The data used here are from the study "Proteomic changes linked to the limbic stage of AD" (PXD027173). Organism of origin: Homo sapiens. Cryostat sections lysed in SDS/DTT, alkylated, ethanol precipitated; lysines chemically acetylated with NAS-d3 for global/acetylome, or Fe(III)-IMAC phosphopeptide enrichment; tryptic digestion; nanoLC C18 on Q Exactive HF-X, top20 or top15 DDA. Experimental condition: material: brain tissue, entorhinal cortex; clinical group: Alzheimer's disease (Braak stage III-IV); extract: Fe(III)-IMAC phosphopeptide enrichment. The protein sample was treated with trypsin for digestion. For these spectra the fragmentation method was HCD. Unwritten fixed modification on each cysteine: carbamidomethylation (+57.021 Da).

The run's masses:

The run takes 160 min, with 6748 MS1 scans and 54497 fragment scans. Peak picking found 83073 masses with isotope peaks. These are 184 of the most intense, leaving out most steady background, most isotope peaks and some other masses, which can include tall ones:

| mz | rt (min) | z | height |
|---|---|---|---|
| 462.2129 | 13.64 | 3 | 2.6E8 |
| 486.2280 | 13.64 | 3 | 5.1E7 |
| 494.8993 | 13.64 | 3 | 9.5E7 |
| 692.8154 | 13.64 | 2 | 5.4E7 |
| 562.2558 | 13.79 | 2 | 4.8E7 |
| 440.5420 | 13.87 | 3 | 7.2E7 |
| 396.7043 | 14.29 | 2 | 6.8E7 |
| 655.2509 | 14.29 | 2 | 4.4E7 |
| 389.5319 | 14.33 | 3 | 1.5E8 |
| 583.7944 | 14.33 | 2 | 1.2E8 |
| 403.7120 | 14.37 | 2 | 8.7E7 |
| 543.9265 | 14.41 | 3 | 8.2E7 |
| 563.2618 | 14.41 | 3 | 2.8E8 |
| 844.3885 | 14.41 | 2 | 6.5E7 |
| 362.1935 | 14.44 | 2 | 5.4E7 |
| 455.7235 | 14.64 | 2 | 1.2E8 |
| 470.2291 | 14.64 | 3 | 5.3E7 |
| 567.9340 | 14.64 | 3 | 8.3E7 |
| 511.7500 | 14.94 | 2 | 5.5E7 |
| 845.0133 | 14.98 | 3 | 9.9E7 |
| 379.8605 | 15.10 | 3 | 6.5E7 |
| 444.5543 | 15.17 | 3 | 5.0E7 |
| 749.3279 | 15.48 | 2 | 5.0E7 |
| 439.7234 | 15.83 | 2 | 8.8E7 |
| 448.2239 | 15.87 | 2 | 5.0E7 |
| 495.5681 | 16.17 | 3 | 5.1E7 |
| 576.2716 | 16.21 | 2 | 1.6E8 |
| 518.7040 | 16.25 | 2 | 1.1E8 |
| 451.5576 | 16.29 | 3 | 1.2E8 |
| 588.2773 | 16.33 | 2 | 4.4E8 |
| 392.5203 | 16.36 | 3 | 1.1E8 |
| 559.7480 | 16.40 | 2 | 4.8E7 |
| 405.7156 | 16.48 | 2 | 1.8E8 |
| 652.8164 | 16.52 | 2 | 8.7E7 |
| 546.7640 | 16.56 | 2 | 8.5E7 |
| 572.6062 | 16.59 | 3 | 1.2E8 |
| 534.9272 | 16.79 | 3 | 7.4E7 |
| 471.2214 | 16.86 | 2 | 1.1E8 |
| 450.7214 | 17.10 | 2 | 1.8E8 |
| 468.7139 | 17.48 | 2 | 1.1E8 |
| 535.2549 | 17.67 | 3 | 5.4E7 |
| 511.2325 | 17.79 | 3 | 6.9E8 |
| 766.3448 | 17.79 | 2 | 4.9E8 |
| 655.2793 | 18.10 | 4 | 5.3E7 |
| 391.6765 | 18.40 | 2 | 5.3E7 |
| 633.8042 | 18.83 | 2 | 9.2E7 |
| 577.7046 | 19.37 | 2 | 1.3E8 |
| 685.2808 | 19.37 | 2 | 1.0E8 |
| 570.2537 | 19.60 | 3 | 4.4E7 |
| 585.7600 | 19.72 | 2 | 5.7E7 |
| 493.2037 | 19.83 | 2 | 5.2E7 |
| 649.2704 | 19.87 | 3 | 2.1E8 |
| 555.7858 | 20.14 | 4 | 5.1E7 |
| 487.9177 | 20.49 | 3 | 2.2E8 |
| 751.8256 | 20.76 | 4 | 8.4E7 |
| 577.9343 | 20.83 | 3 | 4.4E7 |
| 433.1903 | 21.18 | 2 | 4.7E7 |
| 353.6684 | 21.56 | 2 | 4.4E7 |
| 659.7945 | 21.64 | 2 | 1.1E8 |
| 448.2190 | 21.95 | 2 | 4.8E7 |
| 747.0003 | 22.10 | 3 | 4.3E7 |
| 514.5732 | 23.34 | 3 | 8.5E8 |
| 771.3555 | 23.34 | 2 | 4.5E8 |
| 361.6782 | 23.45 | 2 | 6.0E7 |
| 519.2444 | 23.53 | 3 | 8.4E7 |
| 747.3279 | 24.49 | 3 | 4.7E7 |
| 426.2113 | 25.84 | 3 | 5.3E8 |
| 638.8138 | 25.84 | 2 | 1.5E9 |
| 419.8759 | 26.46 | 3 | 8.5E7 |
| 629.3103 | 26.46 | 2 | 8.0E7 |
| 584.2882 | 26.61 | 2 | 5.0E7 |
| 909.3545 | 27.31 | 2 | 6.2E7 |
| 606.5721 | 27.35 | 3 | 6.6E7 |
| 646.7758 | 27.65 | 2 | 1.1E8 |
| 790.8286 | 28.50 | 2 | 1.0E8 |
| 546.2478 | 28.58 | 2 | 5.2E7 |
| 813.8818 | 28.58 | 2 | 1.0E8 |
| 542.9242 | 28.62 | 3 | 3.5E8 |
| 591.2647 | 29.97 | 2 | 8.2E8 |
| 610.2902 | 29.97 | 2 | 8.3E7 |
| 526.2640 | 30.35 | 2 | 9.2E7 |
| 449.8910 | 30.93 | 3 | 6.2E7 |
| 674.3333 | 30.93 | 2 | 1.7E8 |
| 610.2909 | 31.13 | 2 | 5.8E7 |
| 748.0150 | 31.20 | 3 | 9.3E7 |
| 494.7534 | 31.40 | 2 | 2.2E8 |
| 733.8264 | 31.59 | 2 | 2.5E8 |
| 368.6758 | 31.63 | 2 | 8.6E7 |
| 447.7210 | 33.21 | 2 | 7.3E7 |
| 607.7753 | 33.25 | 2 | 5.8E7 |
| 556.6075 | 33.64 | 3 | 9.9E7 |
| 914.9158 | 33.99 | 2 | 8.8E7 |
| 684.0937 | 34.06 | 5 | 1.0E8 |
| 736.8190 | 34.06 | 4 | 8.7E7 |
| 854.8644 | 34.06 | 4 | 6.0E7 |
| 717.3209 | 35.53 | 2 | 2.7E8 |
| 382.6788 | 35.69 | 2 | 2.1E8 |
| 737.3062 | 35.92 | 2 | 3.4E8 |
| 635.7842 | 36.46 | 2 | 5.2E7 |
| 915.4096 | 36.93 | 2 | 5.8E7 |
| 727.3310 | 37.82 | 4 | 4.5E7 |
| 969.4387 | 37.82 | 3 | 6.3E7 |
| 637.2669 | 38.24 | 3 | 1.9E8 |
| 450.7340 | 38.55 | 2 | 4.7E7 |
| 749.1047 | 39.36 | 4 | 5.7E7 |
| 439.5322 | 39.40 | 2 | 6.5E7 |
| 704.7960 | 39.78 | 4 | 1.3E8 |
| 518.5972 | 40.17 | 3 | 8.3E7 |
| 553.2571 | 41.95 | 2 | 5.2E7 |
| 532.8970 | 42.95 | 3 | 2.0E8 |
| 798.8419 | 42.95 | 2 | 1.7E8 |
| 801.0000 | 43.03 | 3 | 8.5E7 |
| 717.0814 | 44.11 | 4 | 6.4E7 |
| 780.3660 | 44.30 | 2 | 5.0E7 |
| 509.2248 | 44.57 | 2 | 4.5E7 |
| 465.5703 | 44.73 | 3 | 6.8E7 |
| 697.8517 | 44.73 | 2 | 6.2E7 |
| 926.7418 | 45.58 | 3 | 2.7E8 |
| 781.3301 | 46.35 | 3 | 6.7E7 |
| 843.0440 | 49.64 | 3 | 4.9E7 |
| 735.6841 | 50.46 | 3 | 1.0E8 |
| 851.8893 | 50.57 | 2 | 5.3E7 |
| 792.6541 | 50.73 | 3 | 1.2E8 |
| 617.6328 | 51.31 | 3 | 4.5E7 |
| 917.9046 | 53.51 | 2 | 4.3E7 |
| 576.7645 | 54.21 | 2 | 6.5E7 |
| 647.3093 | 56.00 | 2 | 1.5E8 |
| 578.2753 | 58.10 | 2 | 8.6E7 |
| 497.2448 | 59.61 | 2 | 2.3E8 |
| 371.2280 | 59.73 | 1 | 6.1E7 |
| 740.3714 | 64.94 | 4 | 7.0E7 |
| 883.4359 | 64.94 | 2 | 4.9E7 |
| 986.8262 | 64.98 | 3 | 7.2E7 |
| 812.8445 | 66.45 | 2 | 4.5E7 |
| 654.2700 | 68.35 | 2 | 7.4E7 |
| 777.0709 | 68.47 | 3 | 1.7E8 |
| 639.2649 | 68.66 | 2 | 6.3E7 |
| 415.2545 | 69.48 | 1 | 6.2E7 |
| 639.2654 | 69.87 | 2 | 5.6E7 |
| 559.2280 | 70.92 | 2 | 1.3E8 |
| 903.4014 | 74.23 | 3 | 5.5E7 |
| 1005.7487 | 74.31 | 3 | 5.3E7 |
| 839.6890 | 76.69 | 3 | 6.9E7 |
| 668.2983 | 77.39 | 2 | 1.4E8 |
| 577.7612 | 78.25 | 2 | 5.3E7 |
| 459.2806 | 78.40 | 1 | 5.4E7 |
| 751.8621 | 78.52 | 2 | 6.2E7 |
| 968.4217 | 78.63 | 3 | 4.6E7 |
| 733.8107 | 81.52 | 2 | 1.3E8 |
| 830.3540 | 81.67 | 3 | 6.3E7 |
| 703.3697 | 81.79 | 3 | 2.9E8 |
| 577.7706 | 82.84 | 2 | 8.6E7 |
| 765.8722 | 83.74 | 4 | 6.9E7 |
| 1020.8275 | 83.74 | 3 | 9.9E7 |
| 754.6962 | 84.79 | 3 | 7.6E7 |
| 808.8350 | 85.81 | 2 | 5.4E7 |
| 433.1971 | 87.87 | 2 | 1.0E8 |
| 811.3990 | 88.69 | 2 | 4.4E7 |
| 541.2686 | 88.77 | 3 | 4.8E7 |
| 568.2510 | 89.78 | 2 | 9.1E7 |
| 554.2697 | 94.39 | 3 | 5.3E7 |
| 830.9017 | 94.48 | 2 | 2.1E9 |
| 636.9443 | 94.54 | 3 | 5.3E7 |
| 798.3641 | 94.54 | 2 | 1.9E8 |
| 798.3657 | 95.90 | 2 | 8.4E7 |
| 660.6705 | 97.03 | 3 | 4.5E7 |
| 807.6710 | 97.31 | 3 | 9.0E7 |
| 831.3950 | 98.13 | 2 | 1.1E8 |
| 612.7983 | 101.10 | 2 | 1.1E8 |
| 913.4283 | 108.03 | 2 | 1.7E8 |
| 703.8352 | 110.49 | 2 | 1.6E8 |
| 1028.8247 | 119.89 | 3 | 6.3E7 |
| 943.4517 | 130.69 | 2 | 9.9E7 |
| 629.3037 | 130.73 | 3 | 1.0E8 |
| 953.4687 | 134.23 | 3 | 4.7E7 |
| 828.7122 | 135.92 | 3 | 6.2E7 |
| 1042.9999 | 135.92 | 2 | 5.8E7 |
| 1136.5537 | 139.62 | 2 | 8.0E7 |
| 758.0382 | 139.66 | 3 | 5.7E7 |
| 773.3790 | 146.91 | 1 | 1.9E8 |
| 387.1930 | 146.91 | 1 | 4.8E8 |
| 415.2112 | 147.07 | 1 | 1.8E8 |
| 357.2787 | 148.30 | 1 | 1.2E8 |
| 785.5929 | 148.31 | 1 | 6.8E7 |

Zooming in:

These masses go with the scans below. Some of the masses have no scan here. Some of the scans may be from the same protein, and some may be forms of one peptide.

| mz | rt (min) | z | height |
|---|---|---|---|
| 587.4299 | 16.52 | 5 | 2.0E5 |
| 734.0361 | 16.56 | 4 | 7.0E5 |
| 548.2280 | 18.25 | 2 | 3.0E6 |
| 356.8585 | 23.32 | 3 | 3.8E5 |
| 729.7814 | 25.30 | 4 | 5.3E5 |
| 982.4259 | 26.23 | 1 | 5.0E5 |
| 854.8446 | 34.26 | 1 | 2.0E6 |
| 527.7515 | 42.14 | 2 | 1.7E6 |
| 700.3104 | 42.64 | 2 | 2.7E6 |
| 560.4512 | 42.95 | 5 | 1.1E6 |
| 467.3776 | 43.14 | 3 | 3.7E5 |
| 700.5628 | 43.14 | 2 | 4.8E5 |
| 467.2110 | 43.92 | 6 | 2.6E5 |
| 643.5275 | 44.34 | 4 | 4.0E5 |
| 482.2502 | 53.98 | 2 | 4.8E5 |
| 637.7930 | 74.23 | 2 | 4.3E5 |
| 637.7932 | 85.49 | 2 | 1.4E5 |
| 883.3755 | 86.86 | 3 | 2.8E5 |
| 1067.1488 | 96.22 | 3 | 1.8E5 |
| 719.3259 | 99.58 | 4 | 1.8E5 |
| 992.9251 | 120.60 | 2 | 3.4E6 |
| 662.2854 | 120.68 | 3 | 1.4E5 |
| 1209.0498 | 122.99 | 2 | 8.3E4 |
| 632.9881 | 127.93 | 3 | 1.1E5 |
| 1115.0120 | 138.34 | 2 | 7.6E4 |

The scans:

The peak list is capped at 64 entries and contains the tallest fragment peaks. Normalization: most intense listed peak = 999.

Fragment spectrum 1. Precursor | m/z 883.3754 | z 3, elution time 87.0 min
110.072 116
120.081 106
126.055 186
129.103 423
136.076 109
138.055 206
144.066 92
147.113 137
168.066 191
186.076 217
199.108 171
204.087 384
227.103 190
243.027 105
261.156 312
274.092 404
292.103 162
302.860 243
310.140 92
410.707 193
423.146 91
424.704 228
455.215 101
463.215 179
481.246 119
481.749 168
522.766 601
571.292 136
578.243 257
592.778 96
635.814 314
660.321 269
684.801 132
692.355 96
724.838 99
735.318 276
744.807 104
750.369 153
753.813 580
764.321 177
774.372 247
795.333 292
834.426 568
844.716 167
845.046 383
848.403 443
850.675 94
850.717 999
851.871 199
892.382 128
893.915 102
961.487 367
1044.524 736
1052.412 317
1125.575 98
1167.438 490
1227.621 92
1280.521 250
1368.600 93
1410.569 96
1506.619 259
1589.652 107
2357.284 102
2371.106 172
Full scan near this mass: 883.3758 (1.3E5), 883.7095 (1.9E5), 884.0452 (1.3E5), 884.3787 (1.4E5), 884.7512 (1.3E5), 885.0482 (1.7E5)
Ranked matches: {"TSSHHNALLT[Phospho]PELDCQWDSDNK": 0.99}
From: DmX-like protein 2 (DMXL2, Q8TDJ6)
Matched peaks: 147.113 = y1; 261.156 = y2; 463.215 = y4; 578.243 = y5; 764.321 = y6; 892.382 = y7; 1052.412 = y8; 1167.438 = y9; 1280.521 = y10; 1506.619 = y12; 753.813 = y12++; 735.318 = b7; 848.403 = b8; 424.704 = b8++; 961.487 = b9; 481.246 = b9++; 1368.600 = b12; 684.801 = b12++; 129.103 = y1-H2O; 744.807 = y12-H2O++; 1589.652 = y13-H3PO4; 795.333 = y13-H3PO4++; 851.871 = y14-H3PO4++; 1044.524 = b10-H3PO4; 522.766 = b10-H3PO4++; 571.292 = b11-H3PO4++; 635.814 = b12-H3PO4++; 692.355 = b13-H3PO4++; 893.915 = b16-H3PO4++; 850.717 = precursor-H3PO4+++; 199.108 = int. PE-CO; 227.103 = int. PE; 455.215 = int. PELD; 110.072 = Imm-H

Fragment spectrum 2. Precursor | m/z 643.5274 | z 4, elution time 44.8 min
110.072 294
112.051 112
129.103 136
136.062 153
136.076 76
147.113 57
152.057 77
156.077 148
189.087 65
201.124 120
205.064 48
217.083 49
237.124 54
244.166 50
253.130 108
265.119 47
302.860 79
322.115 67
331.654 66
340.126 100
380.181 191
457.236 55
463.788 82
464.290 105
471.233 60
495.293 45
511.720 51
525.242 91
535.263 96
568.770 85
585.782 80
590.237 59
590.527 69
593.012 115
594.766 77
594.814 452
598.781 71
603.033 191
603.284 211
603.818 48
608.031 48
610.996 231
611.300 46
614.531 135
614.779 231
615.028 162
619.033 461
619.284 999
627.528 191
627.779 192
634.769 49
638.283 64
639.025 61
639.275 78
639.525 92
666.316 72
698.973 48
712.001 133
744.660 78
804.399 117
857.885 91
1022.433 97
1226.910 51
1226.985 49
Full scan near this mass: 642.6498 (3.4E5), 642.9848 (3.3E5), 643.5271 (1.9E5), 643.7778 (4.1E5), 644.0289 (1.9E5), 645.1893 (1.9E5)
Ranked matches: {"DSHHTLLHQEGM[Oxidation]SVGS[Phospho]PHGSQPH": 0.75, "DSHHTLLHQEGM[Oxidation]S[Phospho]VGSPHGSQPH": 0.25}
From: DmX-like protein 2 (DMXL2, Q8TDJ6)
Matched peaks for the first candidate: 156.077 = y1; 253.130 = y2; 525.242 = y5; 331.654 = y6++; 380.181 = y7++; 698.973 = y19+++; 744.660 = y20+++; 593.012 = y21++++; 340.126 = b3; 804.399 = b7; 471.233 = b8++; 535.263 = b9++; 638.283 = y13-H3PO4++; 322.115 = b3-H2O; 619.284 = b11-H2O++; 857.885 = b16-H3PO4++; 619.033 = precursor-H3PO4++++; 627.528 = precursor-CH4SO++++; 639.025 = precursor-H2O++++; 639.275 = precursor-NH3++++; 205.064 = int. GM[Oxidation]; 110.072 = Imm-H; 627.779 = precursor-CH4SO++++ 13C; 639.525 = precursor-NH3++++ 13C

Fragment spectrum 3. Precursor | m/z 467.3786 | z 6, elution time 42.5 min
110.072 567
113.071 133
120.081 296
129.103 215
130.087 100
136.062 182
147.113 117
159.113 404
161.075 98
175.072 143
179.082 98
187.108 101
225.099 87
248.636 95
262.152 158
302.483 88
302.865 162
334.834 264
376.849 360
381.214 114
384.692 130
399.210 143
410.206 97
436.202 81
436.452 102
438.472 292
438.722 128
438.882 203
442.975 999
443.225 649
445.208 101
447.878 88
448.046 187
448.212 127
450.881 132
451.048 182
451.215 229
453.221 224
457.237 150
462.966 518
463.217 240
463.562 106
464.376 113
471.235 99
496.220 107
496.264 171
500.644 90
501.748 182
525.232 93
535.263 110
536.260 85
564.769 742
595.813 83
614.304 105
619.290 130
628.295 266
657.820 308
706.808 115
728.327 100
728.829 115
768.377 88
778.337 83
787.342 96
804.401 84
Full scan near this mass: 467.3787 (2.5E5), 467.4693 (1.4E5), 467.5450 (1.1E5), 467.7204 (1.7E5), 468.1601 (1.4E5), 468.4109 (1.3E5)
Ranked matches: {"DSHHTLLHQEGMSVGS[Phospho]PHGSQPHSR picked at isotope +1": 0.99}
From: DmX-like protein 2 (DMXL2, Q8TDJ6)
Matched peaks: 262.152 = y2; 399.210 = y3; 496.264 = y4; 248.636 = y4++; 768.377 = y7; 384.692 = y7++; 453.221 = y8++; 302.483 = y8+++; 501.748 = y9++; 334.834 = y9+++; 706.808 = y13++; 804.401 = b7; 471.235 = b8++; 535.263 = b9++; 628.295 = b11++; 536.260 = y10-H3PO4++; 564.769 = y11-H3PO4++; 614.304 = y12-H3PO4++; 657.820 = y13-H3PO4++; 619.290 = b11-H2O++; 728.327 = b13-H2O++; 175.072 = a2; 450.881 = precursor-H3PO4^6; 464.376 = precursor-NH3^6; 110.072 = Imm-H; 451.048 = precursor-H3PO4^6 13C; 451.215 = precursor-H3PO4^6 13C2; 728.829 = b13-H2O++ 13C

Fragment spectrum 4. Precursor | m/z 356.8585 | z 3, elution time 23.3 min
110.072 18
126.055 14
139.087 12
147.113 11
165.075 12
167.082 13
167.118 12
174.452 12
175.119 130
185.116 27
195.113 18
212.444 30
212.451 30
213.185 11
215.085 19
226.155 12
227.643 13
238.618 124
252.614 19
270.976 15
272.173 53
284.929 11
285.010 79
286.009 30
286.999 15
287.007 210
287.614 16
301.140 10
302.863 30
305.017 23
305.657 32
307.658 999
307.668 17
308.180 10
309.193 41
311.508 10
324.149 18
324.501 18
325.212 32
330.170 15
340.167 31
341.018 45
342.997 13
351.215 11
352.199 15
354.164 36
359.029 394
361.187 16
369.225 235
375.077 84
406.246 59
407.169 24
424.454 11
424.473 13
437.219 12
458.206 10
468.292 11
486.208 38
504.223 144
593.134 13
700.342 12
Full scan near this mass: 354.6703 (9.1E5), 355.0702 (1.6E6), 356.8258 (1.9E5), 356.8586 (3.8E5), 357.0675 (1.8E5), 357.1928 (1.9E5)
Ranked matches: {"KT[Phospho]PPPVPPR": 0.98}
From: Disks large-associated protein 1 (DLGAP1, O14490) (or a close relative)
Matched peaks: 175.119 = y1; 272.173 = y2; 369.225 = y3; 185.116 = y3++; 468.292 = y4; 407.169 = b3; 504.223 = b4; 252.614 = b4++; 301.140 = b5++; 700.342 = b6; 351.215 = y3-H2O; 352.199 = y3-NH3; 309.193 = b3-H3PO4; 406.246 = b4-H3PO4; 486.208 = b4-H2O

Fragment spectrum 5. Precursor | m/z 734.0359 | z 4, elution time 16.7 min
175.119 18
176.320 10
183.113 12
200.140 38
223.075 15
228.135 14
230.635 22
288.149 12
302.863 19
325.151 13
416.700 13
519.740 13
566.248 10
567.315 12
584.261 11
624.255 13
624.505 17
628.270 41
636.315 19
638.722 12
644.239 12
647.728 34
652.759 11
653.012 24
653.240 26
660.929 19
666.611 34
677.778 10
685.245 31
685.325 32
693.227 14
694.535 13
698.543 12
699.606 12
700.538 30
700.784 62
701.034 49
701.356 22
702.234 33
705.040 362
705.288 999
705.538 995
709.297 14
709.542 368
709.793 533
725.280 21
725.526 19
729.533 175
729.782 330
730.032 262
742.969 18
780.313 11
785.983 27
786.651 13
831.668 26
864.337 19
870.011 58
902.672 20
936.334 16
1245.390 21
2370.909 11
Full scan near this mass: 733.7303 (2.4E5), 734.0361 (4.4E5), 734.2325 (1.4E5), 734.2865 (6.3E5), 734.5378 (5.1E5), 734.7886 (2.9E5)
Ranked matches: {"QVDHENDDADREDEEHS[Phospho]QEDRER": 0.90}
From: DmX-like protein 2 (DMXL2, Q8TDJ6)
Matched peaks: 175.119 = y1; 230.635 = y3++; 288.149 = y4++; 416.700 = y6++; 660.929 = y15+++; 864.337 = y20+++; 902.672 = y21+++; 228.135 = b2; 519.740 = y8-H3PO4++; 584.261 = y9-H3PO4++; 325.151 = b3-H2O; 936.334 = b8-NH3; 200.140 = a2; 709.542 = precursor-H3PO4++++; 729.533 = precursor-H2O++++; 729.782 = precursor-NH3++++; 709.793 = precursor-H3PO4++++ 13C; 730.032 = precursor-NH3++++ 13C

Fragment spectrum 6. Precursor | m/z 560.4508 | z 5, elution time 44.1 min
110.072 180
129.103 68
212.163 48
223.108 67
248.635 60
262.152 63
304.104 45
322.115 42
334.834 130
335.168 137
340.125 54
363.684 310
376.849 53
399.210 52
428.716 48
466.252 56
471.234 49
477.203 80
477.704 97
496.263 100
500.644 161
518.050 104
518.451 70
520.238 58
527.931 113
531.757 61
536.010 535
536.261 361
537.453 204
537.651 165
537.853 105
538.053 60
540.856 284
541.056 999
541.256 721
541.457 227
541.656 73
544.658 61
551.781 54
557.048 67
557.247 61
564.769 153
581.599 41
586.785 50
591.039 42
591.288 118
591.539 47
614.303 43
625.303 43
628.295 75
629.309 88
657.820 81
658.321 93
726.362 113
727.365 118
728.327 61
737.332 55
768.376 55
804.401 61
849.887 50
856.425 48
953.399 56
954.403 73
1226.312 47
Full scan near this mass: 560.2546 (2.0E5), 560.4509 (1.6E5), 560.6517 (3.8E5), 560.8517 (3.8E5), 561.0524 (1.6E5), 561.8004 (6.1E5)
Ranked matches: {"DSHHTLLHQEGMSVGS[Phospho]PHGSQPHSR": 0.99}
From: DmX-like protein 2 (DMXL2, Q8TDJ6)
Matched peaks: 262.152 = y2; 399.210 = y3; 496.263 = y4; 248.635 = y4++; 768.376 = y7; 334.834 = y9+++; 340.125 = b3; 804.401 = b7; 471.234 = b8++; 628.295 = b11++; 737.332 = b13++; 536.261 = y10-H3PO4++; 564.769 = y11-H3PO4++; 614.303 = y12-H3PO4++; 657.820 = y13-H3PO4++; 322.115 = b3-H2O; 728.327 = b13-H2O++; 849.887 = b16-H3PO4++; 540.856 = precursor-H3PO4^5; 557.048 = precursor-NH3^5; 110.072 = Imm-H; 335.168 = y9+++ 13C; 557.247 = precursor-NH3^5 13C; 658.321 = y13-H3PO4++ 13C

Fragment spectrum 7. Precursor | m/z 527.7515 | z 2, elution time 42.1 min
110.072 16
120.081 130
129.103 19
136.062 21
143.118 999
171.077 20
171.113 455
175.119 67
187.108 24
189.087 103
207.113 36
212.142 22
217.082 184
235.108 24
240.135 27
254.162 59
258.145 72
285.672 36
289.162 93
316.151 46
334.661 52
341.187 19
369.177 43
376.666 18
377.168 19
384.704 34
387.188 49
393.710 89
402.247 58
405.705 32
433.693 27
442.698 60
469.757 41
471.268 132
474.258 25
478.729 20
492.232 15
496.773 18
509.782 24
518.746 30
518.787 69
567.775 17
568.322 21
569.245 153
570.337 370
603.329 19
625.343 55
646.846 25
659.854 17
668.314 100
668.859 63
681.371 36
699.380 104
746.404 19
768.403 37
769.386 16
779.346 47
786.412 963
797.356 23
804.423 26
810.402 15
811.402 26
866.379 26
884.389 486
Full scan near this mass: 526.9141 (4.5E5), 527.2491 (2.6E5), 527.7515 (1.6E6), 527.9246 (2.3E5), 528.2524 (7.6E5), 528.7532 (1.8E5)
Ranked matches: {"AVSEVS[Phospho]INR": 0.99}
From: Disks large-associated protein 1 (DLGAP1, O14490)
Matched peaks: 175.119 = y1; 289.162 = y2; 402.247 = y3; 569.245 = y4; 668.314 = y5; 334.661 = y5++; 797.356 = y6; 884.389 = y7; 442.698 = y7++; 492.232 = y8++; 171.113 = b2; 258.145 = b3; 387.188 = b4; 471.268 = y4-H3PO4; 570.337 = y5-H3PO4; 285.672 = y5-H3PO4++; 699.380 = y6-H3PO4; 779.346 = y6-H2O; 786.412 = y7-H3PO4; 866.379 = y7-H2O; 393.710 = y7-H3PO4++; 433.693 = y7-H2O++; 240.135 = b3-H2O; 369.177 = b4-H2O; 143.118 = a2; 518.746 = precursor-H2O++; 187.108 = int. VS; 189.087 = int. SE-CO; 217.082 = int. SE; 316.151 = int. VSE

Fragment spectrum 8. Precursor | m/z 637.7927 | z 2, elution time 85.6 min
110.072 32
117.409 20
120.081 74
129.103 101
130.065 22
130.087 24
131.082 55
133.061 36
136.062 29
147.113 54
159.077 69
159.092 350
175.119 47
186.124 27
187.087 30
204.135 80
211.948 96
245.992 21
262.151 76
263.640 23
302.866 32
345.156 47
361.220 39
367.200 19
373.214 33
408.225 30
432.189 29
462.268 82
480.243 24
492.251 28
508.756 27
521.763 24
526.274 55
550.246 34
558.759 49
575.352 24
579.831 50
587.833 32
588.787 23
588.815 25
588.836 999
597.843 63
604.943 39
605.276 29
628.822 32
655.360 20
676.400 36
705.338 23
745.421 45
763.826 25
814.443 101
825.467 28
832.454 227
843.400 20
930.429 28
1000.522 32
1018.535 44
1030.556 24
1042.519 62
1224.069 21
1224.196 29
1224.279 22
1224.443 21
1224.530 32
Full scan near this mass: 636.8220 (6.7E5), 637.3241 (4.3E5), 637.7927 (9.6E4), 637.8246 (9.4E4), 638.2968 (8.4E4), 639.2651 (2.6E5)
Ranked matches: {"SAWSS[Phospho]TLTVSR": 0.98}
From: Disks large-associated protein 1 (DLGAP1, O14490)
Matched peaks: 175.119 = y1; 262.151 = y2; 361.220 = y3; 462.268 = y4; 575.352 = y5; 676.400 = y6; 843.400 = y7; 930.429 = y8; 558.759 = y9++; 159.077 = b2; 345.156 = b3; 432.189 = b4; 745.421 = y7-H3PO4; 373.214 = y7-H3PO4++; 832.454 = y8-H3PO4; 1018.535 = y9-H3PO4; 550.246 = y9-NH3++; 131.082 = a2; 159.092 = Imm-W

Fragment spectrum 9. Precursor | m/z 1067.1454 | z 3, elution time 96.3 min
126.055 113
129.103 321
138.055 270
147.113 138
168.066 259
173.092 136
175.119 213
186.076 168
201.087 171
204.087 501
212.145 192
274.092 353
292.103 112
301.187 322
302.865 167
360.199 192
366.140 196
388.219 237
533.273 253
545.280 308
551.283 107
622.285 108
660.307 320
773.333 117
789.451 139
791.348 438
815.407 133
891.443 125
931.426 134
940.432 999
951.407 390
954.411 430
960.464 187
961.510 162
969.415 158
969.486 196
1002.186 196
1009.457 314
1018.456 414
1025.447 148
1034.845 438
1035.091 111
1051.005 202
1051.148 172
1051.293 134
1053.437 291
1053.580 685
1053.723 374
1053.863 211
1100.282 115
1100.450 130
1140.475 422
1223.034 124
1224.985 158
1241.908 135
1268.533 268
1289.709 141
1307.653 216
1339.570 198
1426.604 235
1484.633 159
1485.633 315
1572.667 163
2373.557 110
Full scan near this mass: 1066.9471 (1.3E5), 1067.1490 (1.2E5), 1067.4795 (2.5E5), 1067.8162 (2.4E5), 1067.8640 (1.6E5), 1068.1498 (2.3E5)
Ranked matches: {"TTTKPFISITAQSS[Phospho]TESAQDAYMDGQGQR": 0.30, "TTTKPFISITAQS[Phospho]STESAQDAYMDGQGQR": 0.25, "TTTKPFIS[Phospho]ITAQSSTESAQDAYMDGQGQR": 0.15, "TTTKPFISITAQSST[Phospho]ESAQDAYMDGQGQR": 0.10, "another sequence or form": 0.20}
From: Disks large-associated protein 1 (DLGAP1, O14490), if the peptide is right
Matched peaks for the first candidate: 175.119 = y1; 360.199 = y3; 545.280 = y5; 660.307 = y6; 791.348 = y7; 954.411 = y8; 1025.447 = y9; 1140.475 = y10; 1268.533 = y11; 1339.570 = y12; 1426.604 = y13; 789.451 = b7; 1289.709 = b12; 773.333 = y7-H2O

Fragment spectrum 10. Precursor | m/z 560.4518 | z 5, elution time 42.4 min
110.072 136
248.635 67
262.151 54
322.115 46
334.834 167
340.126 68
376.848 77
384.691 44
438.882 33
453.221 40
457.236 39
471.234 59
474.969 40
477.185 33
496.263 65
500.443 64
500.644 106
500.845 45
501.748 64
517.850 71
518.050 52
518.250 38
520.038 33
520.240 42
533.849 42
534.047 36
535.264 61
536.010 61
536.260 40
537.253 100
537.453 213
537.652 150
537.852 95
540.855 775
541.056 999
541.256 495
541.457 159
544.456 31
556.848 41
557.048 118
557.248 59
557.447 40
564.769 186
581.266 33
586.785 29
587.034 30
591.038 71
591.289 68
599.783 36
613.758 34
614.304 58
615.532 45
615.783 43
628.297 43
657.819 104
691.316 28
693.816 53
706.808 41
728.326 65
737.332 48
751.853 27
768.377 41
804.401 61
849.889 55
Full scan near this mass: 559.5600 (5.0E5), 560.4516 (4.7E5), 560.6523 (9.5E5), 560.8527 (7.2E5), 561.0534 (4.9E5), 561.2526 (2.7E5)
The same precursor as scan 6, but 2 min earlier. Shared peaks include scan 6's b8++, b11++, b13++, y2, y4, y4++, y7 and y9+++.
Ranked matches: {"DSHHTLLHQEGMSVGS[Phospho]PHGSQPHSR": 0.99}
From: DmX-like protein 2 (DMXL2, Q8TDJ6)
Matched peaks: 262.151 = y2; 496.263 = y4; 248.635 = y4++; 768.377 = y7; 384.691 = y7++; 453.221 = y8++; 501.748 = y9++; 334.834 = y9+++; 613.758 = y11++; 706.808 = y13++; 520.038 = y23^5; 340.126 = b3; 477.185 = b4; 691.316 = b6; 804.401 = b7; 471.234 = b8++; 535.264 = b9++; 599.783 = b10++; 628.297 = b11++; 693.816 = b12++; 737.332 = b13++; 536.260 = y10-H3PO4++; 564.769 = y11-H3PO4++; 614.304 = y12-H3PO4++; 657.819 = y13-H3PO4++; 751.853 = y15-H3PO4++; 322.115 = b3-H2O; 728.326 = b13-H2O++; 849.889 = b16-H3PO4++; 540.855 = precursor-H3PO4^5; 556.848 = precursor-H2O^5; 557.048 = precursor-NH3^5; 110.072 = Imm-H; 520.240 = y23^5 13C; 541.056 = precursor-H3PO4^5 13C; 541.256 = precursor-H3PO4^5 13C2; 541.457 = precursor-H3PO4^5 13C3; 557.248 = precursor-NH3^5 13C; 557.447 = precursor-NH3^5 13C2

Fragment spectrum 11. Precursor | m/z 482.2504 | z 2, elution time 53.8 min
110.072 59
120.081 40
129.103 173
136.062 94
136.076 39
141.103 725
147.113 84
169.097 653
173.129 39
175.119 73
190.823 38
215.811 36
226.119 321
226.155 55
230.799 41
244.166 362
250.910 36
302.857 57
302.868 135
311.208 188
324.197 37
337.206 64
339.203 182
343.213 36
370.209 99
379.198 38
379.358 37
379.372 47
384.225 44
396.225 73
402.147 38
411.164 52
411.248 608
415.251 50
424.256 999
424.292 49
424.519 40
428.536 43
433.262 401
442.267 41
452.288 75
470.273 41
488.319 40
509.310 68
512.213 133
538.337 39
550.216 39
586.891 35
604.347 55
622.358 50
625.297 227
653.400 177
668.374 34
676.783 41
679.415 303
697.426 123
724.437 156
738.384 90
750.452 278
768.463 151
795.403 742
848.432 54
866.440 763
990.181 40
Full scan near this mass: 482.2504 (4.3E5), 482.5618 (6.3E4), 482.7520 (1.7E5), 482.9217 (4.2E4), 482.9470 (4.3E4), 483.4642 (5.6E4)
Ranked matches: {"PAGLLTS[Phospho]PK": 0.98}
From: Disks large-associated protein 1 (DLGAP1, O14490)
Matched peaks: 147.113 = y1; 244.166 = y2; 411.164 = y3; 512.213 = y4; 625.297 = y5; 738.384 = y6; 795.403 = y7; 866.440 = y8; 169.097 = b2; 226.119 = b3; 339.203 = b4; 452.288 = b5; 129.103 = y1-H2O; 226.155 = y2-H2O; 697.426 = y7-H3PO4; 768.463 = y8-H3PO4; 848.432 = y8-H2O; 622.358 = b7-H3PO4; 141.103 = a2; 311.208 = a4; 424.292 = a5; 433.262 = precursor-H3PO4++

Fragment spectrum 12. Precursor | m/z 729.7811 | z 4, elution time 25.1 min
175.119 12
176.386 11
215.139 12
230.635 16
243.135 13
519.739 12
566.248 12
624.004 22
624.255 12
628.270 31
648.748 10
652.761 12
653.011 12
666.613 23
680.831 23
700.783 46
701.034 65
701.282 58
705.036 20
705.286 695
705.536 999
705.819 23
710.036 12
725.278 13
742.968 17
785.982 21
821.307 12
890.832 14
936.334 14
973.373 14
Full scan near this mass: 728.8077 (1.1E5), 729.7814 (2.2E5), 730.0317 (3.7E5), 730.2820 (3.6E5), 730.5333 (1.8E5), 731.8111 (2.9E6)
Ranked matches: {"[Gln->pyro-Glu]-QVDHENDDADREDEEHS[Phospho]QEDRER": 0.60, "another sequence or form": 0.40}
From: DmX-like protein 2 (DMXL2, Q8TDJ6), if the peptide is right
Matched peaks: 175.119 = y1; 230.635 = y3++; 821.307 = b7; 936.334 = b8; 890.832 = b15++; 519.739 = y8-H3PO4++; 705.286 = precursor-H3PO4++++; 725.278 = precursor-H2O++++; 705.536 = precursor-H3PO4++++ 13C

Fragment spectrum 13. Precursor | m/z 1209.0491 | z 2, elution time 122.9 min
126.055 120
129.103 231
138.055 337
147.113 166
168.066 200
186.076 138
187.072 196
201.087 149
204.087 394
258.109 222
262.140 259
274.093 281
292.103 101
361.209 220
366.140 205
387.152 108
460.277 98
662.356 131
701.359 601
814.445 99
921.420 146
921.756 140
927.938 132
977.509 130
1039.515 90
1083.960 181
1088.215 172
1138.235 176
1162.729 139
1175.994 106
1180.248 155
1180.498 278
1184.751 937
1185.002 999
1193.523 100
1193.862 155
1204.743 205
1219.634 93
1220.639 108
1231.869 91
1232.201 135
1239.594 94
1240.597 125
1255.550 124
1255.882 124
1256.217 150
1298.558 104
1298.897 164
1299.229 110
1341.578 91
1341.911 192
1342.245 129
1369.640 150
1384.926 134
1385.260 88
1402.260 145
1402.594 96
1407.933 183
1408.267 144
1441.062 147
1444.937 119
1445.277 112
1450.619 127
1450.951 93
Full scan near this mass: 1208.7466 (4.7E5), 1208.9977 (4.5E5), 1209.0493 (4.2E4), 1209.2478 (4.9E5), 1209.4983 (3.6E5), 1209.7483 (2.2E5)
Ranked matches: {"QNSATESAES[Phospho]IEIYIPEAQTR": 0.20, "QNSAT[Phospho]ESAESIEIYIPEAQTR": 0.15, "QNS[Phospho]ATESAESIEIYIPEAQTR": 0.15, "QNSATES[Phospho]AESIEIYIPEAQTR": 0.10, "another sequence or form": 0.40}
From: Disks large-associated protein 1 (DLGAP1, O14490), if the peptide is right
Matched peaks for the first candidate: 701.359 = y6; 814.445 = y7; 977.509 = y8; 1219.634 = y10; 1220.639 = y10 13C

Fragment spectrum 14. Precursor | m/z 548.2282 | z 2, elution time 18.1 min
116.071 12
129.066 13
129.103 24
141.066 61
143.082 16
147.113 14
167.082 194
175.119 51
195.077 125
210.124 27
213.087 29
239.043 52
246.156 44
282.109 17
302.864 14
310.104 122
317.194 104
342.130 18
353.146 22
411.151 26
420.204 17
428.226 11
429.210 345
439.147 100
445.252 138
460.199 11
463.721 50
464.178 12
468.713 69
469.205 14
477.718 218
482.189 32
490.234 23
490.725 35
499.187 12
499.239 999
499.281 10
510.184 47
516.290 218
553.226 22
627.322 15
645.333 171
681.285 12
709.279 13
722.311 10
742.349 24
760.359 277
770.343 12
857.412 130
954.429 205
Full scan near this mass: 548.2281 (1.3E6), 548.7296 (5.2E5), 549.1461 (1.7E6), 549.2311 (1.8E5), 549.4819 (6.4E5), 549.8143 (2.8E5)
Ranked matches: {"AS[Phospho]PDEAQAAR": 0.99}
From: Disks large-associated protein 1 (DLGAP1, O14490)
Matched peaks: 175.119 = y1; 246.156 = y2; 317.194 = y3; 445.252 = y4; 516.290 = y5; 645.333 = y6; 760.359 = y7; 857.412 = y8; 429.210 = y8++; 239.043 = b2; 428.226 = y4-NH3; 627.322 = y6-H2O; 742.349 = y7-H2O; 420.204 = y8-H2O++; 463.721 = y9-H3PO4++; 141.066 = b2-H3PO4; 353.146 = b4-H3PO4; 482.189 = b5-H3PO4; 553.226 = b6-H3PO4; 681.285 = b7-H3PO4; 499.239 = precursor-H3PO4++; 143.082 = int. AA; 213.087 = int. PD; 342.130 = int. PDE

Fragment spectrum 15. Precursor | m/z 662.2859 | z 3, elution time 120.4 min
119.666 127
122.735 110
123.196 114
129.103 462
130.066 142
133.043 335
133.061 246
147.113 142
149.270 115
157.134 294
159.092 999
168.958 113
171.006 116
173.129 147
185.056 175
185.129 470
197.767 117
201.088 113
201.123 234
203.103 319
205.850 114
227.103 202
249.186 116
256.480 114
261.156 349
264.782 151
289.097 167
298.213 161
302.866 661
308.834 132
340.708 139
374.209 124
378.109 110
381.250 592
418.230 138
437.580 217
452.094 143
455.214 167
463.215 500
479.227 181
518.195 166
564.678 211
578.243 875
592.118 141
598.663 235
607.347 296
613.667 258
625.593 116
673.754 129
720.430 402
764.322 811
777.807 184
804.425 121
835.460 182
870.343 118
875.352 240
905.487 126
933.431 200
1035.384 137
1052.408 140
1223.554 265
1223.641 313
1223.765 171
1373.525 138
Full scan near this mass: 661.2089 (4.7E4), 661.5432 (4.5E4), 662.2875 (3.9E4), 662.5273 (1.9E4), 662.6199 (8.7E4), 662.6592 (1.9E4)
Against scan 1, the neutral mass is about 663.27 Da lighter. Recurring here: scan 1's y1, y2, y4, y5, y6 and y8. Shifted by that mass: that scan's b8 to 185.129 (b2 here), b9 to 298.213 (b3 here).
Ranked matches: {"ALLT[Phospho]PELDCQWDSDNK": 0.99}
From: DmX-like protein 2 (DMXL2, Q8TDJ6)
Matched peaks: 147.113 = y1; 261.156 = y2; 463.215 = y4; 578.243 = y5; 764.322 = y6; 1052.408 = y8; 185.129 = b2; 298.213 = b3; 479.227 = b4; 933.431 = b8; 129.103 = y1-H2O; 875.352 = y7-NH3; 1035.384 = y8-NH3; 518.195 = y8-NH3++; 381.250 = b4-H3PO4; 607.347 = b6-H3PO4; 720.430 = b7-H3PO4; 835.460 = b8-H3PO4; 157.134 = a2; 227.103 = int. PE; 289.097 = int. CQ; 455.214 = int. PELD; 133.043 = Imm-C(cam); 159.092 = Imm-W

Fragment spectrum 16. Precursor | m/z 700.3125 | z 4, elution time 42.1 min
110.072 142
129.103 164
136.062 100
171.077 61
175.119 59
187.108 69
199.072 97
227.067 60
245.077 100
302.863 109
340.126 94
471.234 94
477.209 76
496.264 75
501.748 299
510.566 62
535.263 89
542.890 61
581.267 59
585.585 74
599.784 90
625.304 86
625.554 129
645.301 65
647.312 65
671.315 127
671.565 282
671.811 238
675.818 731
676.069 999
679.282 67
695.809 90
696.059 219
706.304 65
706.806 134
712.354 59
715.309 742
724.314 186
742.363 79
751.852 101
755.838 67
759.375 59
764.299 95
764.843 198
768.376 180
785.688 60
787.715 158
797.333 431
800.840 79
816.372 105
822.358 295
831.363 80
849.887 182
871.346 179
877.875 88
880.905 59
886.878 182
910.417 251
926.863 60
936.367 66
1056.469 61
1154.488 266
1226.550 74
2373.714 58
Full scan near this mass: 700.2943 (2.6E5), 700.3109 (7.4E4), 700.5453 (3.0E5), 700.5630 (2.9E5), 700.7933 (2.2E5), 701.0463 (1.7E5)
Same neutral mass as scan 10, at another charge and at about the same time. Shared peaks include that scan's b3, b8++, b9++, b10++, y4, y7, y9++ and y13++.
Ranked matches: {"DSHHTLLHQEGMSVGS[Phospho]PHGSQPHSR": 0.70, "DSHHTLLHQEGMS[Phospho]VGSPHGSQPHSR": 0.20}
From: DmX-like protein 2 (DMXL2, Q8TDJ6)
Matched peaks for the first candidate: 175.119 = y1; 496.264 = y4; 768.376 = y7; 501.748 = y9++; 706.806 = y13++; 800.840 = y15++; 340.126 = b3; 471.234 = b8++; 535.263 = b9++; 599.784 = b10++; 751.852 = y15-H3PO4++; 816.372 = y16-H3PO4++; 849.887 = b16-H3PO4++; 675.818 = precursor-H3PO4++++; 695.809 = precursor-H2O++++; 696.059 = precursor-NH3++++; 110.072 = Imm-H; 676.069 = precursor-H3PO4++++ 13C

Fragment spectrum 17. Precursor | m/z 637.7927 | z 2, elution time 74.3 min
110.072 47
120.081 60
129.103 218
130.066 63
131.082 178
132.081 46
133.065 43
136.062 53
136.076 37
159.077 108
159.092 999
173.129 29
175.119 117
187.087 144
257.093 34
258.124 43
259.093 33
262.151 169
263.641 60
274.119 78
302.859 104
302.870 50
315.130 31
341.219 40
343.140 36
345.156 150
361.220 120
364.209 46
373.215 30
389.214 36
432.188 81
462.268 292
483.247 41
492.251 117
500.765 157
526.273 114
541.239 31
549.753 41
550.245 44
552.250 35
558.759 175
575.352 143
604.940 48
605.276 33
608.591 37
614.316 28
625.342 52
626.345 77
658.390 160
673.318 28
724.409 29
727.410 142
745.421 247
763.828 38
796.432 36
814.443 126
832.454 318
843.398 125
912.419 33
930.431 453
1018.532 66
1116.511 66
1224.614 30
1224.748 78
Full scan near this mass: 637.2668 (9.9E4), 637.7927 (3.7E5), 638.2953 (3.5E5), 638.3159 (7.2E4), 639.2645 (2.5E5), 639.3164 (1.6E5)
Same precursor as scan 8, but 11 min earlier. A modification may sit on another residue here, which would move the fragments between the two sites. Shared peaks include that scan's y1, y2, y3, y4, y5, y7, y8 and y9++.
Ranked matches: {"SAWSST[Phospho]LTVSR": 0.95}
From: Disks large-associated protein 1 (DLGAP1, O14490)
Matched peaks: 175.119 = y1; 262.151 = y2; 361.220 = y3; 462.268 = y4; 575.352 = y5; 843.398 = y7; 930.431 = y8; 1116.511 = y9; 558.759 = y9++; 159.077 = b2; 345.156 = b3; 432.188 = b4; 658.390 = y6-H3PO4; 745.421 = y7-H3PO4; 373.215 = y7-H3PO4++; 832.454 = y8-H3PO4; 912.419 = y8-H2O; 1018.532 = y9-H3PO4; 549.753 = y9-H2O++; 550.245 = y9-NH3++; 131.082 = a2; 258.124 = int. AW; 274.119 = int. WS; 159.092 = Imm-W

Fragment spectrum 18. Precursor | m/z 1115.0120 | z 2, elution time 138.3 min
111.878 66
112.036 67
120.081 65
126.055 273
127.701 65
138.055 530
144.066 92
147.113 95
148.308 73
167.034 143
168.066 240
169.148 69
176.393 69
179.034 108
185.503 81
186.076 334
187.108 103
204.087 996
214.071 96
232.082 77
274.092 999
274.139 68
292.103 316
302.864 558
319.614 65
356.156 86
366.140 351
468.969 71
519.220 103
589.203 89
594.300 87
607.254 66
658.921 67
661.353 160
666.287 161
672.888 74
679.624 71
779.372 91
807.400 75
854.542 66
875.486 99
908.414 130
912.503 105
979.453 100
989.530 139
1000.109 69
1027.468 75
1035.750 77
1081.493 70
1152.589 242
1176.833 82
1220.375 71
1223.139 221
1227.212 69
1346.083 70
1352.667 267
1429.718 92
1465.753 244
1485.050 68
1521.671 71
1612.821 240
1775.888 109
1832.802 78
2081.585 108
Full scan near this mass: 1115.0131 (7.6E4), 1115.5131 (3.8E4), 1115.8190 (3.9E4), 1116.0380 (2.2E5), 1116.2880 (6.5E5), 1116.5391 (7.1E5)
Ranked matches: {"S[Phospho]ASQYFLEAYNTISEQAVK": 0.90, "SAS[Phospho]QYFLEAYNTISEQAVK": 0.05}
From: Disks large-associated protein 1 (DLGAP1, O14490)
Matched peaks for the first candidate: 147.113 = y1; 661.353 = y6; 875.486 = y8; 989.530 = y9; 1152.589 = y10; 1352.667 = y12; 1465.753 = y13; 1612.821 = y14; 1775.888 = y15; 356.156 = b4-H3PO4; 519.220 = b5-H3PO4; 666.287 = b6-H3PO4; 779.372 = b7-H3PO4; 908.414 = b8-H3PO4; 979.453 = b9-H3PO4; 120.081 = Imm-F

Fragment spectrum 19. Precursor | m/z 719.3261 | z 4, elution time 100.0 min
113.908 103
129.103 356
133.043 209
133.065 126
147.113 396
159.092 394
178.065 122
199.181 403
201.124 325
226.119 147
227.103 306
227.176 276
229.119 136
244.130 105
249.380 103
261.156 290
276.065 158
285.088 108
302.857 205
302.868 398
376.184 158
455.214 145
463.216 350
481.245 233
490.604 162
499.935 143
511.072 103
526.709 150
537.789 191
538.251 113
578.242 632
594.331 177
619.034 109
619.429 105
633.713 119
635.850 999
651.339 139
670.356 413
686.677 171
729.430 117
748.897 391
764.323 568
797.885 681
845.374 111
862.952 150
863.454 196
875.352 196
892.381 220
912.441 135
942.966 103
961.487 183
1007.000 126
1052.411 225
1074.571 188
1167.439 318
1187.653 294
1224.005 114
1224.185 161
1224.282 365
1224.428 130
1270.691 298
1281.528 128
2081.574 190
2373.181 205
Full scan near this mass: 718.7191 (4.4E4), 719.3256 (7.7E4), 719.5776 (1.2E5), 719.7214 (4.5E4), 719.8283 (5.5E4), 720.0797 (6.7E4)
Compared with scan 1, the neutral mass is about 226.17 Da heavier. Recurring here: that scan's y1, y2, y4, y5, y6, y7, y8 and y9. Shifted by that mass, divided by the ion's charge: scan 1's b7 to 961.487 (b9 here), b8 to 1074.571 (b10 here), b8++ to 537.789 (b10++ here), b9 to 1187.653 (b11 here), b9++ to 594.331 (b11++ here).
Ranked matches: {"LLTSSHHNALLT[Phospho]PELDCQWDSDNK": 0.99}
From: DmX-like protein 2 (DMXL2, Q8TDJ6)
Matched peaks: 147.113 = y1; 261.156 = y2; 376.184 = y3; 463.216 = y4; 578.242 = y5; 764.323 = y6; 892.381 = y7; 1052.411 = y8; 526.709 = y8++; 1167.439 = y9; 227.176 = b2; 961.487 = b9; 481.245 = b9++; 1074.571 = b10; 537.789 = b10++; 1187.653 = b11; 594.331 = b11++; 797.885 = b14++; 129.103 = y1-H2O; 244.130 = y2-NH3; 875.352 = y7-NH3; 1270.691 = b12-H3PO4; 635.850 = b12-H3PO4++; 748.897 = b14-H3PO4++; 862.952 = b16-H3PO4++; 942.966 = b17-H3PO4++; 1007.000 = b18-H3PO4++; 199.181 = a2; 201.124 = int. LD-CO; 227.103 = int. PE; 229.119 = int. LD; 276.065 = int. DC; 455.214 = int. PELD; 133.043 = Imm-C(cam); 159.092 = Imm-W; 863.454 = b16-H3PO4++ 13C

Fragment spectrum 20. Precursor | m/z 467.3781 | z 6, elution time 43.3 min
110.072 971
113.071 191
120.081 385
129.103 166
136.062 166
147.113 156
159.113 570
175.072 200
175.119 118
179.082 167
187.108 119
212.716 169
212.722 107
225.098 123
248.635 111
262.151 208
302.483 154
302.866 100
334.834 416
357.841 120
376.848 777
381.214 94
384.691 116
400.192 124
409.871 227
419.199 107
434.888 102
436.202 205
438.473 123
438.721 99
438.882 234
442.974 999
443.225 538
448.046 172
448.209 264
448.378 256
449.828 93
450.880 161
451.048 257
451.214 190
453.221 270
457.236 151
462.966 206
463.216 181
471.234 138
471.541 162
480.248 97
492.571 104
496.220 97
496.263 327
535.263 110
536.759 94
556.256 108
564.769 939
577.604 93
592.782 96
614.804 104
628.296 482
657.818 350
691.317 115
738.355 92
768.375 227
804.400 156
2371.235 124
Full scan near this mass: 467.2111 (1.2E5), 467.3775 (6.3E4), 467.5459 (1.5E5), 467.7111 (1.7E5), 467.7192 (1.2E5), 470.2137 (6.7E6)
Ranked matches: {"DSHHTLLHQEGMSVGS[Phospho]PHGSQPHSR picked at isotope +1": 0.99}
From: DmX-like protein 2 (DMXL2, Q8TDJ6)
Matched peaks: 175.119 = y1; 262.151 = y2; 496.263 = y4; 248.635 = y4++; 768.375 = y7; 384.691 = y7++; 453.221 = y8++; 302.483 = y8+++; 334.834 = y9+++; 471.541 = y13+++; 691.317 = b6; 804.400 = b7; 471.234 = b8++; 535.263 = b9++; 400.192 = b10+++; 628.296 = b11++; 419.199 = b11+++; 564.769 = y11-H3PO4++; 657.818 = y13-H3PO4++; 175.072 = a2; 450.880 = precursor-H3PO4^6; 159.113 = int. SV-CO; 187.108 = int. SV; 225.098 = int. SH; 110.072 = Imm-H; 451.048 = precursor-H3PO4^6 13C; 451.214 = precursor-H3PO4^6 13C2

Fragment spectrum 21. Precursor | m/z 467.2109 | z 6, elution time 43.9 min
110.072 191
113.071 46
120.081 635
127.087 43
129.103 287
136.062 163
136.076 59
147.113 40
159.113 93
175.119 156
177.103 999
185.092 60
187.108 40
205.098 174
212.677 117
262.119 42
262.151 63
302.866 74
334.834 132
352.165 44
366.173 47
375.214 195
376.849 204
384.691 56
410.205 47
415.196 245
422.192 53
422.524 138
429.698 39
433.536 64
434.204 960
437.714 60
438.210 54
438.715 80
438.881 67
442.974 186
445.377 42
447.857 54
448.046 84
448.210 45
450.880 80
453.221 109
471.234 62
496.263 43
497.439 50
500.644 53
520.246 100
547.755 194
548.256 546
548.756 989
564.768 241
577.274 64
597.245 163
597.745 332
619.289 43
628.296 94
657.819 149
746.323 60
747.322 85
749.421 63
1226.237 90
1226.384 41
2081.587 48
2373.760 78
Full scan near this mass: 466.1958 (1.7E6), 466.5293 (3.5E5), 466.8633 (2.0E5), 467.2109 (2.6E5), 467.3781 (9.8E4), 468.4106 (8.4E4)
The same neutral mass as scan 10, at another charge, but 2 min later. The peaks in common include that scan's b8++, b11++, y2, y4, y7++, y8++ and y9+++.
Ranked matches: {"DSHHTLLHQEGMSVGS[Phospho]PHGSQPHSR": 0.90}
From: DmX-like protein 2 (DMXL2, Q8TDJ6)
Matched peaks: 175.119 = y1; 262.151 = y2; 496.263 = y4; 384.691 = y7++; 453.221 = y8++; 334.834 = y9+++; 433.536 = y23^6; 471.234 = b8++; 628.296 = b11++; 564.768 = y11-H3PO4++; 657.819 = y13-H3PO4++; 619.289 = b11-H2O++; 450.880 = precursor-H3PO4^6; 110.072 = Imm-H

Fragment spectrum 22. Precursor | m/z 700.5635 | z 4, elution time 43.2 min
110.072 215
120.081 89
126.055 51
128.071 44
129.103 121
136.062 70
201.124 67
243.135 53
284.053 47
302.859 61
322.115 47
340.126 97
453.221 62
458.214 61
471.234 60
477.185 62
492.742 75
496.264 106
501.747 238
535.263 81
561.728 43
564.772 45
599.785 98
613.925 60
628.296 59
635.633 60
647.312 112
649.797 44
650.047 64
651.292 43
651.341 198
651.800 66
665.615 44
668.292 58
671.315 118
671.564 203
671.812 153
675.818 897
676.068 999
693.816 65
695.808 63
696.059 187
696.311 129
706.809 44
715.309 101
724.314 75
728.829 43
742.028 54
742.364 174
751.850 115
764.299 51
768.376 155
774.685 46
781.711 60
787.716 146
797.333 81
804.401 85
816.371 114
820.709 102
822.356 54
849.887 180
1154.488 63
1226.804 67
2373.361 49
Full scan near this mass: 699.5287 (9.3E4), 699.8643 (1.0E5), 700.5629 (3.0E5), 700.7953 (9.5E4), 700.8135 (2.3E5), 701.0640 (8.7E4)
Ranked matches: {"DSHHTLLHQEGMSVGS[Phospho]PHGSQPHSR picked at isotope +1": 0.95}
From: DmX-like protein 2 (DMXL2, Q8TDJ6)
Matched peaks: 496.264 = y4; 768.376 = y7; 453.221 = y8++; 501.747 = y9++; 706.809 = y13++; 665.615 = y18+++; 774.685 = y21+++; 649.797 = y23++++; 340.126 = b3; 477.185 = b4; 804.401 = b7; 471.234 = b8++; 535.263 = b9++; 599.785 = b10++; 628.296 = b11++; 693.816 = b12++; 492.742 = y9-H2O++; 564.772 = y11-H3PO4++; 751.850 = y15-H3PO4++; 816.371 = y16-H3PO4++; 322.115 = b3-H2O; 849.887 = b16-H3PO4++; 675.818 = precursor-H3PO4++++; 695.808 = precursor-H2O++++; 696.059 = precursor-NH3++++; 110.072 = Imm-H; 650.047 = y23++++ 13C; 676.068 = precursor-H3PO4++++ 13C; 696.311 = precursor-NH3++++ 13C

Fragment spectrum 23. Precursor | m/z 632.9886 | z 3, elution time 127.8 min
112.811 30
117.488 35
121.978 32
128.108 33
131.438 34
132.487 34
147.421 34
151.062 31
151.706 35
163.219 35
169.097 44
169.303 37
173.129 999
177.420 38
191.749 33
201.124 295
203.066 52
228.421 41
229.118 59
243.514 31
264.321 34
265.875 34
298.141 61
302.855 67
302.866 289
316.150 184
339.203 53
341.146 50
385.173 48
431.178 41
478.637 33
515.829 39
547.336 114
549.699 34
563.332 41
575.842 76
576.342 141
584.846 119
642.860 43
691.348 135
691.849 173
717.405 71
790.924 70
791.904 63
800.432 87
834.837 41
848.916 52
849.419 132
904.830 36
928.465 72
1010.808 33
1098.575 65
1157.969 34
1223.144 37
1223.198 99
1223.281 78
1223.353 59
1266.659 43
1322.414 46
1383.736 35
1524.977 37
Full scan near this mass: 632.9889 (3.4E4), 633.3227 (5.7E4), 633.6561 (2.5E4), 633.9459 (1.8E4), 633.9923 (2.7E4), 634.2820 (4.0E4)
Ranked matches: {"SLDSLDPAGLLTS[Phospho]PKFR": 0.85, "SLDSLDPAGLLT[Phospho]SPKFR": 0.10}
From: Disks large-associated protein 1 (DLGAP1, O14490)
Matched peaks for the first candidate: 547.336 = y4; 928.465 = y7; 1098.575 = y9; 1266.659 = y11; 691.348 = y12++; 848.916 = y15++; 201.124 = b2; 316.150 = b3; 717.405 = y6-H3PO4; 584.846 = y11-H3PO4++; 298.141 = b3-H2O; 385.173 = b4-H2O; 173.129 = a2; 169.097 = int. PA; 203.066 = int. DS; 229.118 = int. LD; 339.203 = int. PAGL; 341.146 = int. DPAG; 431.178 = int. DSLD; 691.849 = y12++ 13C

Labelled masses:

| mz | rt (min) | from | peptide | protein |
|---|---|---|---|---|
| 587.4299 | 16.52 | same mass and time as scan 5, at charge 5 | QVDHENDDADREDEEHS[Phospho]QEDRER | DMXL2 |
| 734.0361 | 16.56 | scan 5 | QVDHENDDADREDEEHS[Phospho]QEDRER | DMXL2 |
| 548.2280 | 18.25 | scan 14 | AS[Phospho]PDEAQAAR | DLGAP1 |
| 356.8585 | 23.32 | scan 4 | KT[Phospho]PPPVPPR | DLGAP1 (or a close relative) |
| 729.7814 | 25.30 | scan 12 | [Gln->pyro-Glu]-QVDHENDDADREDEEHS[Phospho]QEDRER (uncertain) | DMXL2, if the peptide is right |
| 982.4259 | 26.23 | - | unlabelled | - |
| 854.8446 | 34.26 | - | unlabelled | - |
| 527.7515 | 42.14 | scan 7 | AVSEVS[Phospho]INR | DLGAP1 |
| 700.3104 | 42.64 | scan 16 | DSHHTLLHQEGMSVGS[Phospho]PHGSQPHSR (site uncertain) | DMXL2 |
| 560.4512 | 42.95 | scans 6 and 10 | DSHHTLLHQEGMSVGS[Phospho]PHGSQPHSR | DMXL2 |
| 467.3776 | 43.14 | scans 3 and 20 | DSHHTLLHQEGMSVGS[Phospho]PHGSQPHSR picked at isotope +1 | DMXL2 |
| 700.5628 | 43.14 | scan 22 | DSHHTLLHQEGMSVGS[Phospho]PHGSQPHSR picked at isotope +1 | DMXL2 |
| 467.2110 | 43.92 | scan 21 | DSHHTLLHQEGMSVGS[Phospho]PHGSQPHSR | DMXL2 |
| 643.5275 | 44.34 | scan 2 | DSHHTLLHQEGM[Oxidation]SVGS[Phospho]PHGSQPH (site uncertain) | DMXL2 |
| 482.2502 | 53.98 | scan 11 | PAGLLTS[Phospho]PK | DLGAP1 |
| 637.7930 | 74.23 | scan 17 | SAWSST[Phospho]LTVSR | DLGAP1 |
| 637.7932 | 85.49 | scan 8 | SAWSS[Phospho]TLTVSR | DLGAP1 |
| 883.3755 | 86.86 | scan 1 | TSSHHNALLT[Phospho]PELDCQWDSDNK | DMXL2 |
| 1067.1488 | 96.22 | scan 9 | TTTKPFISITAQSS[Phospho]TESAQDAYMDGQGQR (only a guess) | DLGAP1, if the peptide is right |
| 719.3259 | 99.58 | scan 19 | LLTSSHHNALLT[Phospho]PELDCQWDSDNK | DMXL2 |
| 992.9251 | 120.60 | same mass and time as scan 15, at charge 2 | ALLT[Phospho]PELDCQWDSDNK | DMXL2 |
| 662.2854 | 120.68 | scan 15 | ALLT[Phospho]PELDCQWDSDNK | DMXL2 |
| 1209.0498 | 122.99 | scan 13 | QNSATESAES[Phospho]IEIYIPEAQTR (only a guess) | DLGAP1, if the peptide is right |
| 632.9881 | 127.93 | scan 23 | SLDSLDPAGLLTS[Phospho]PKFR (site uncertain) | DLGAP1 |
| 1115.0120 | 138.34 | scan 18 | S[Phospho]ASQYFLEAYNTISEQAVK (site uncertain) | DLGAP1 |

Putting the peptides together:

- Scans 1, 2, 3, 5, 6, 10, 15, 16, 19, 20, 21 and 22: 6 peptides of DmX-like protein 2 (DMXL2, Q8TDJ6). These scans cover residues 418-440, 573-597 and 665-688 of its 3036 residues. Scan 12 may belong here too.
- Scans 4, 7, 8, 11, 14, 17, 18 and 23: 7 peptides of Disks large-associated protein 1 (DLGAP1, O14490). These scans cover residues 168-177, 231-249, 277-287, 410-435 and 540-548 of its 977 residues. 1 of the peptides could also come from a close relative. Scans 9 and 13 may belong here too.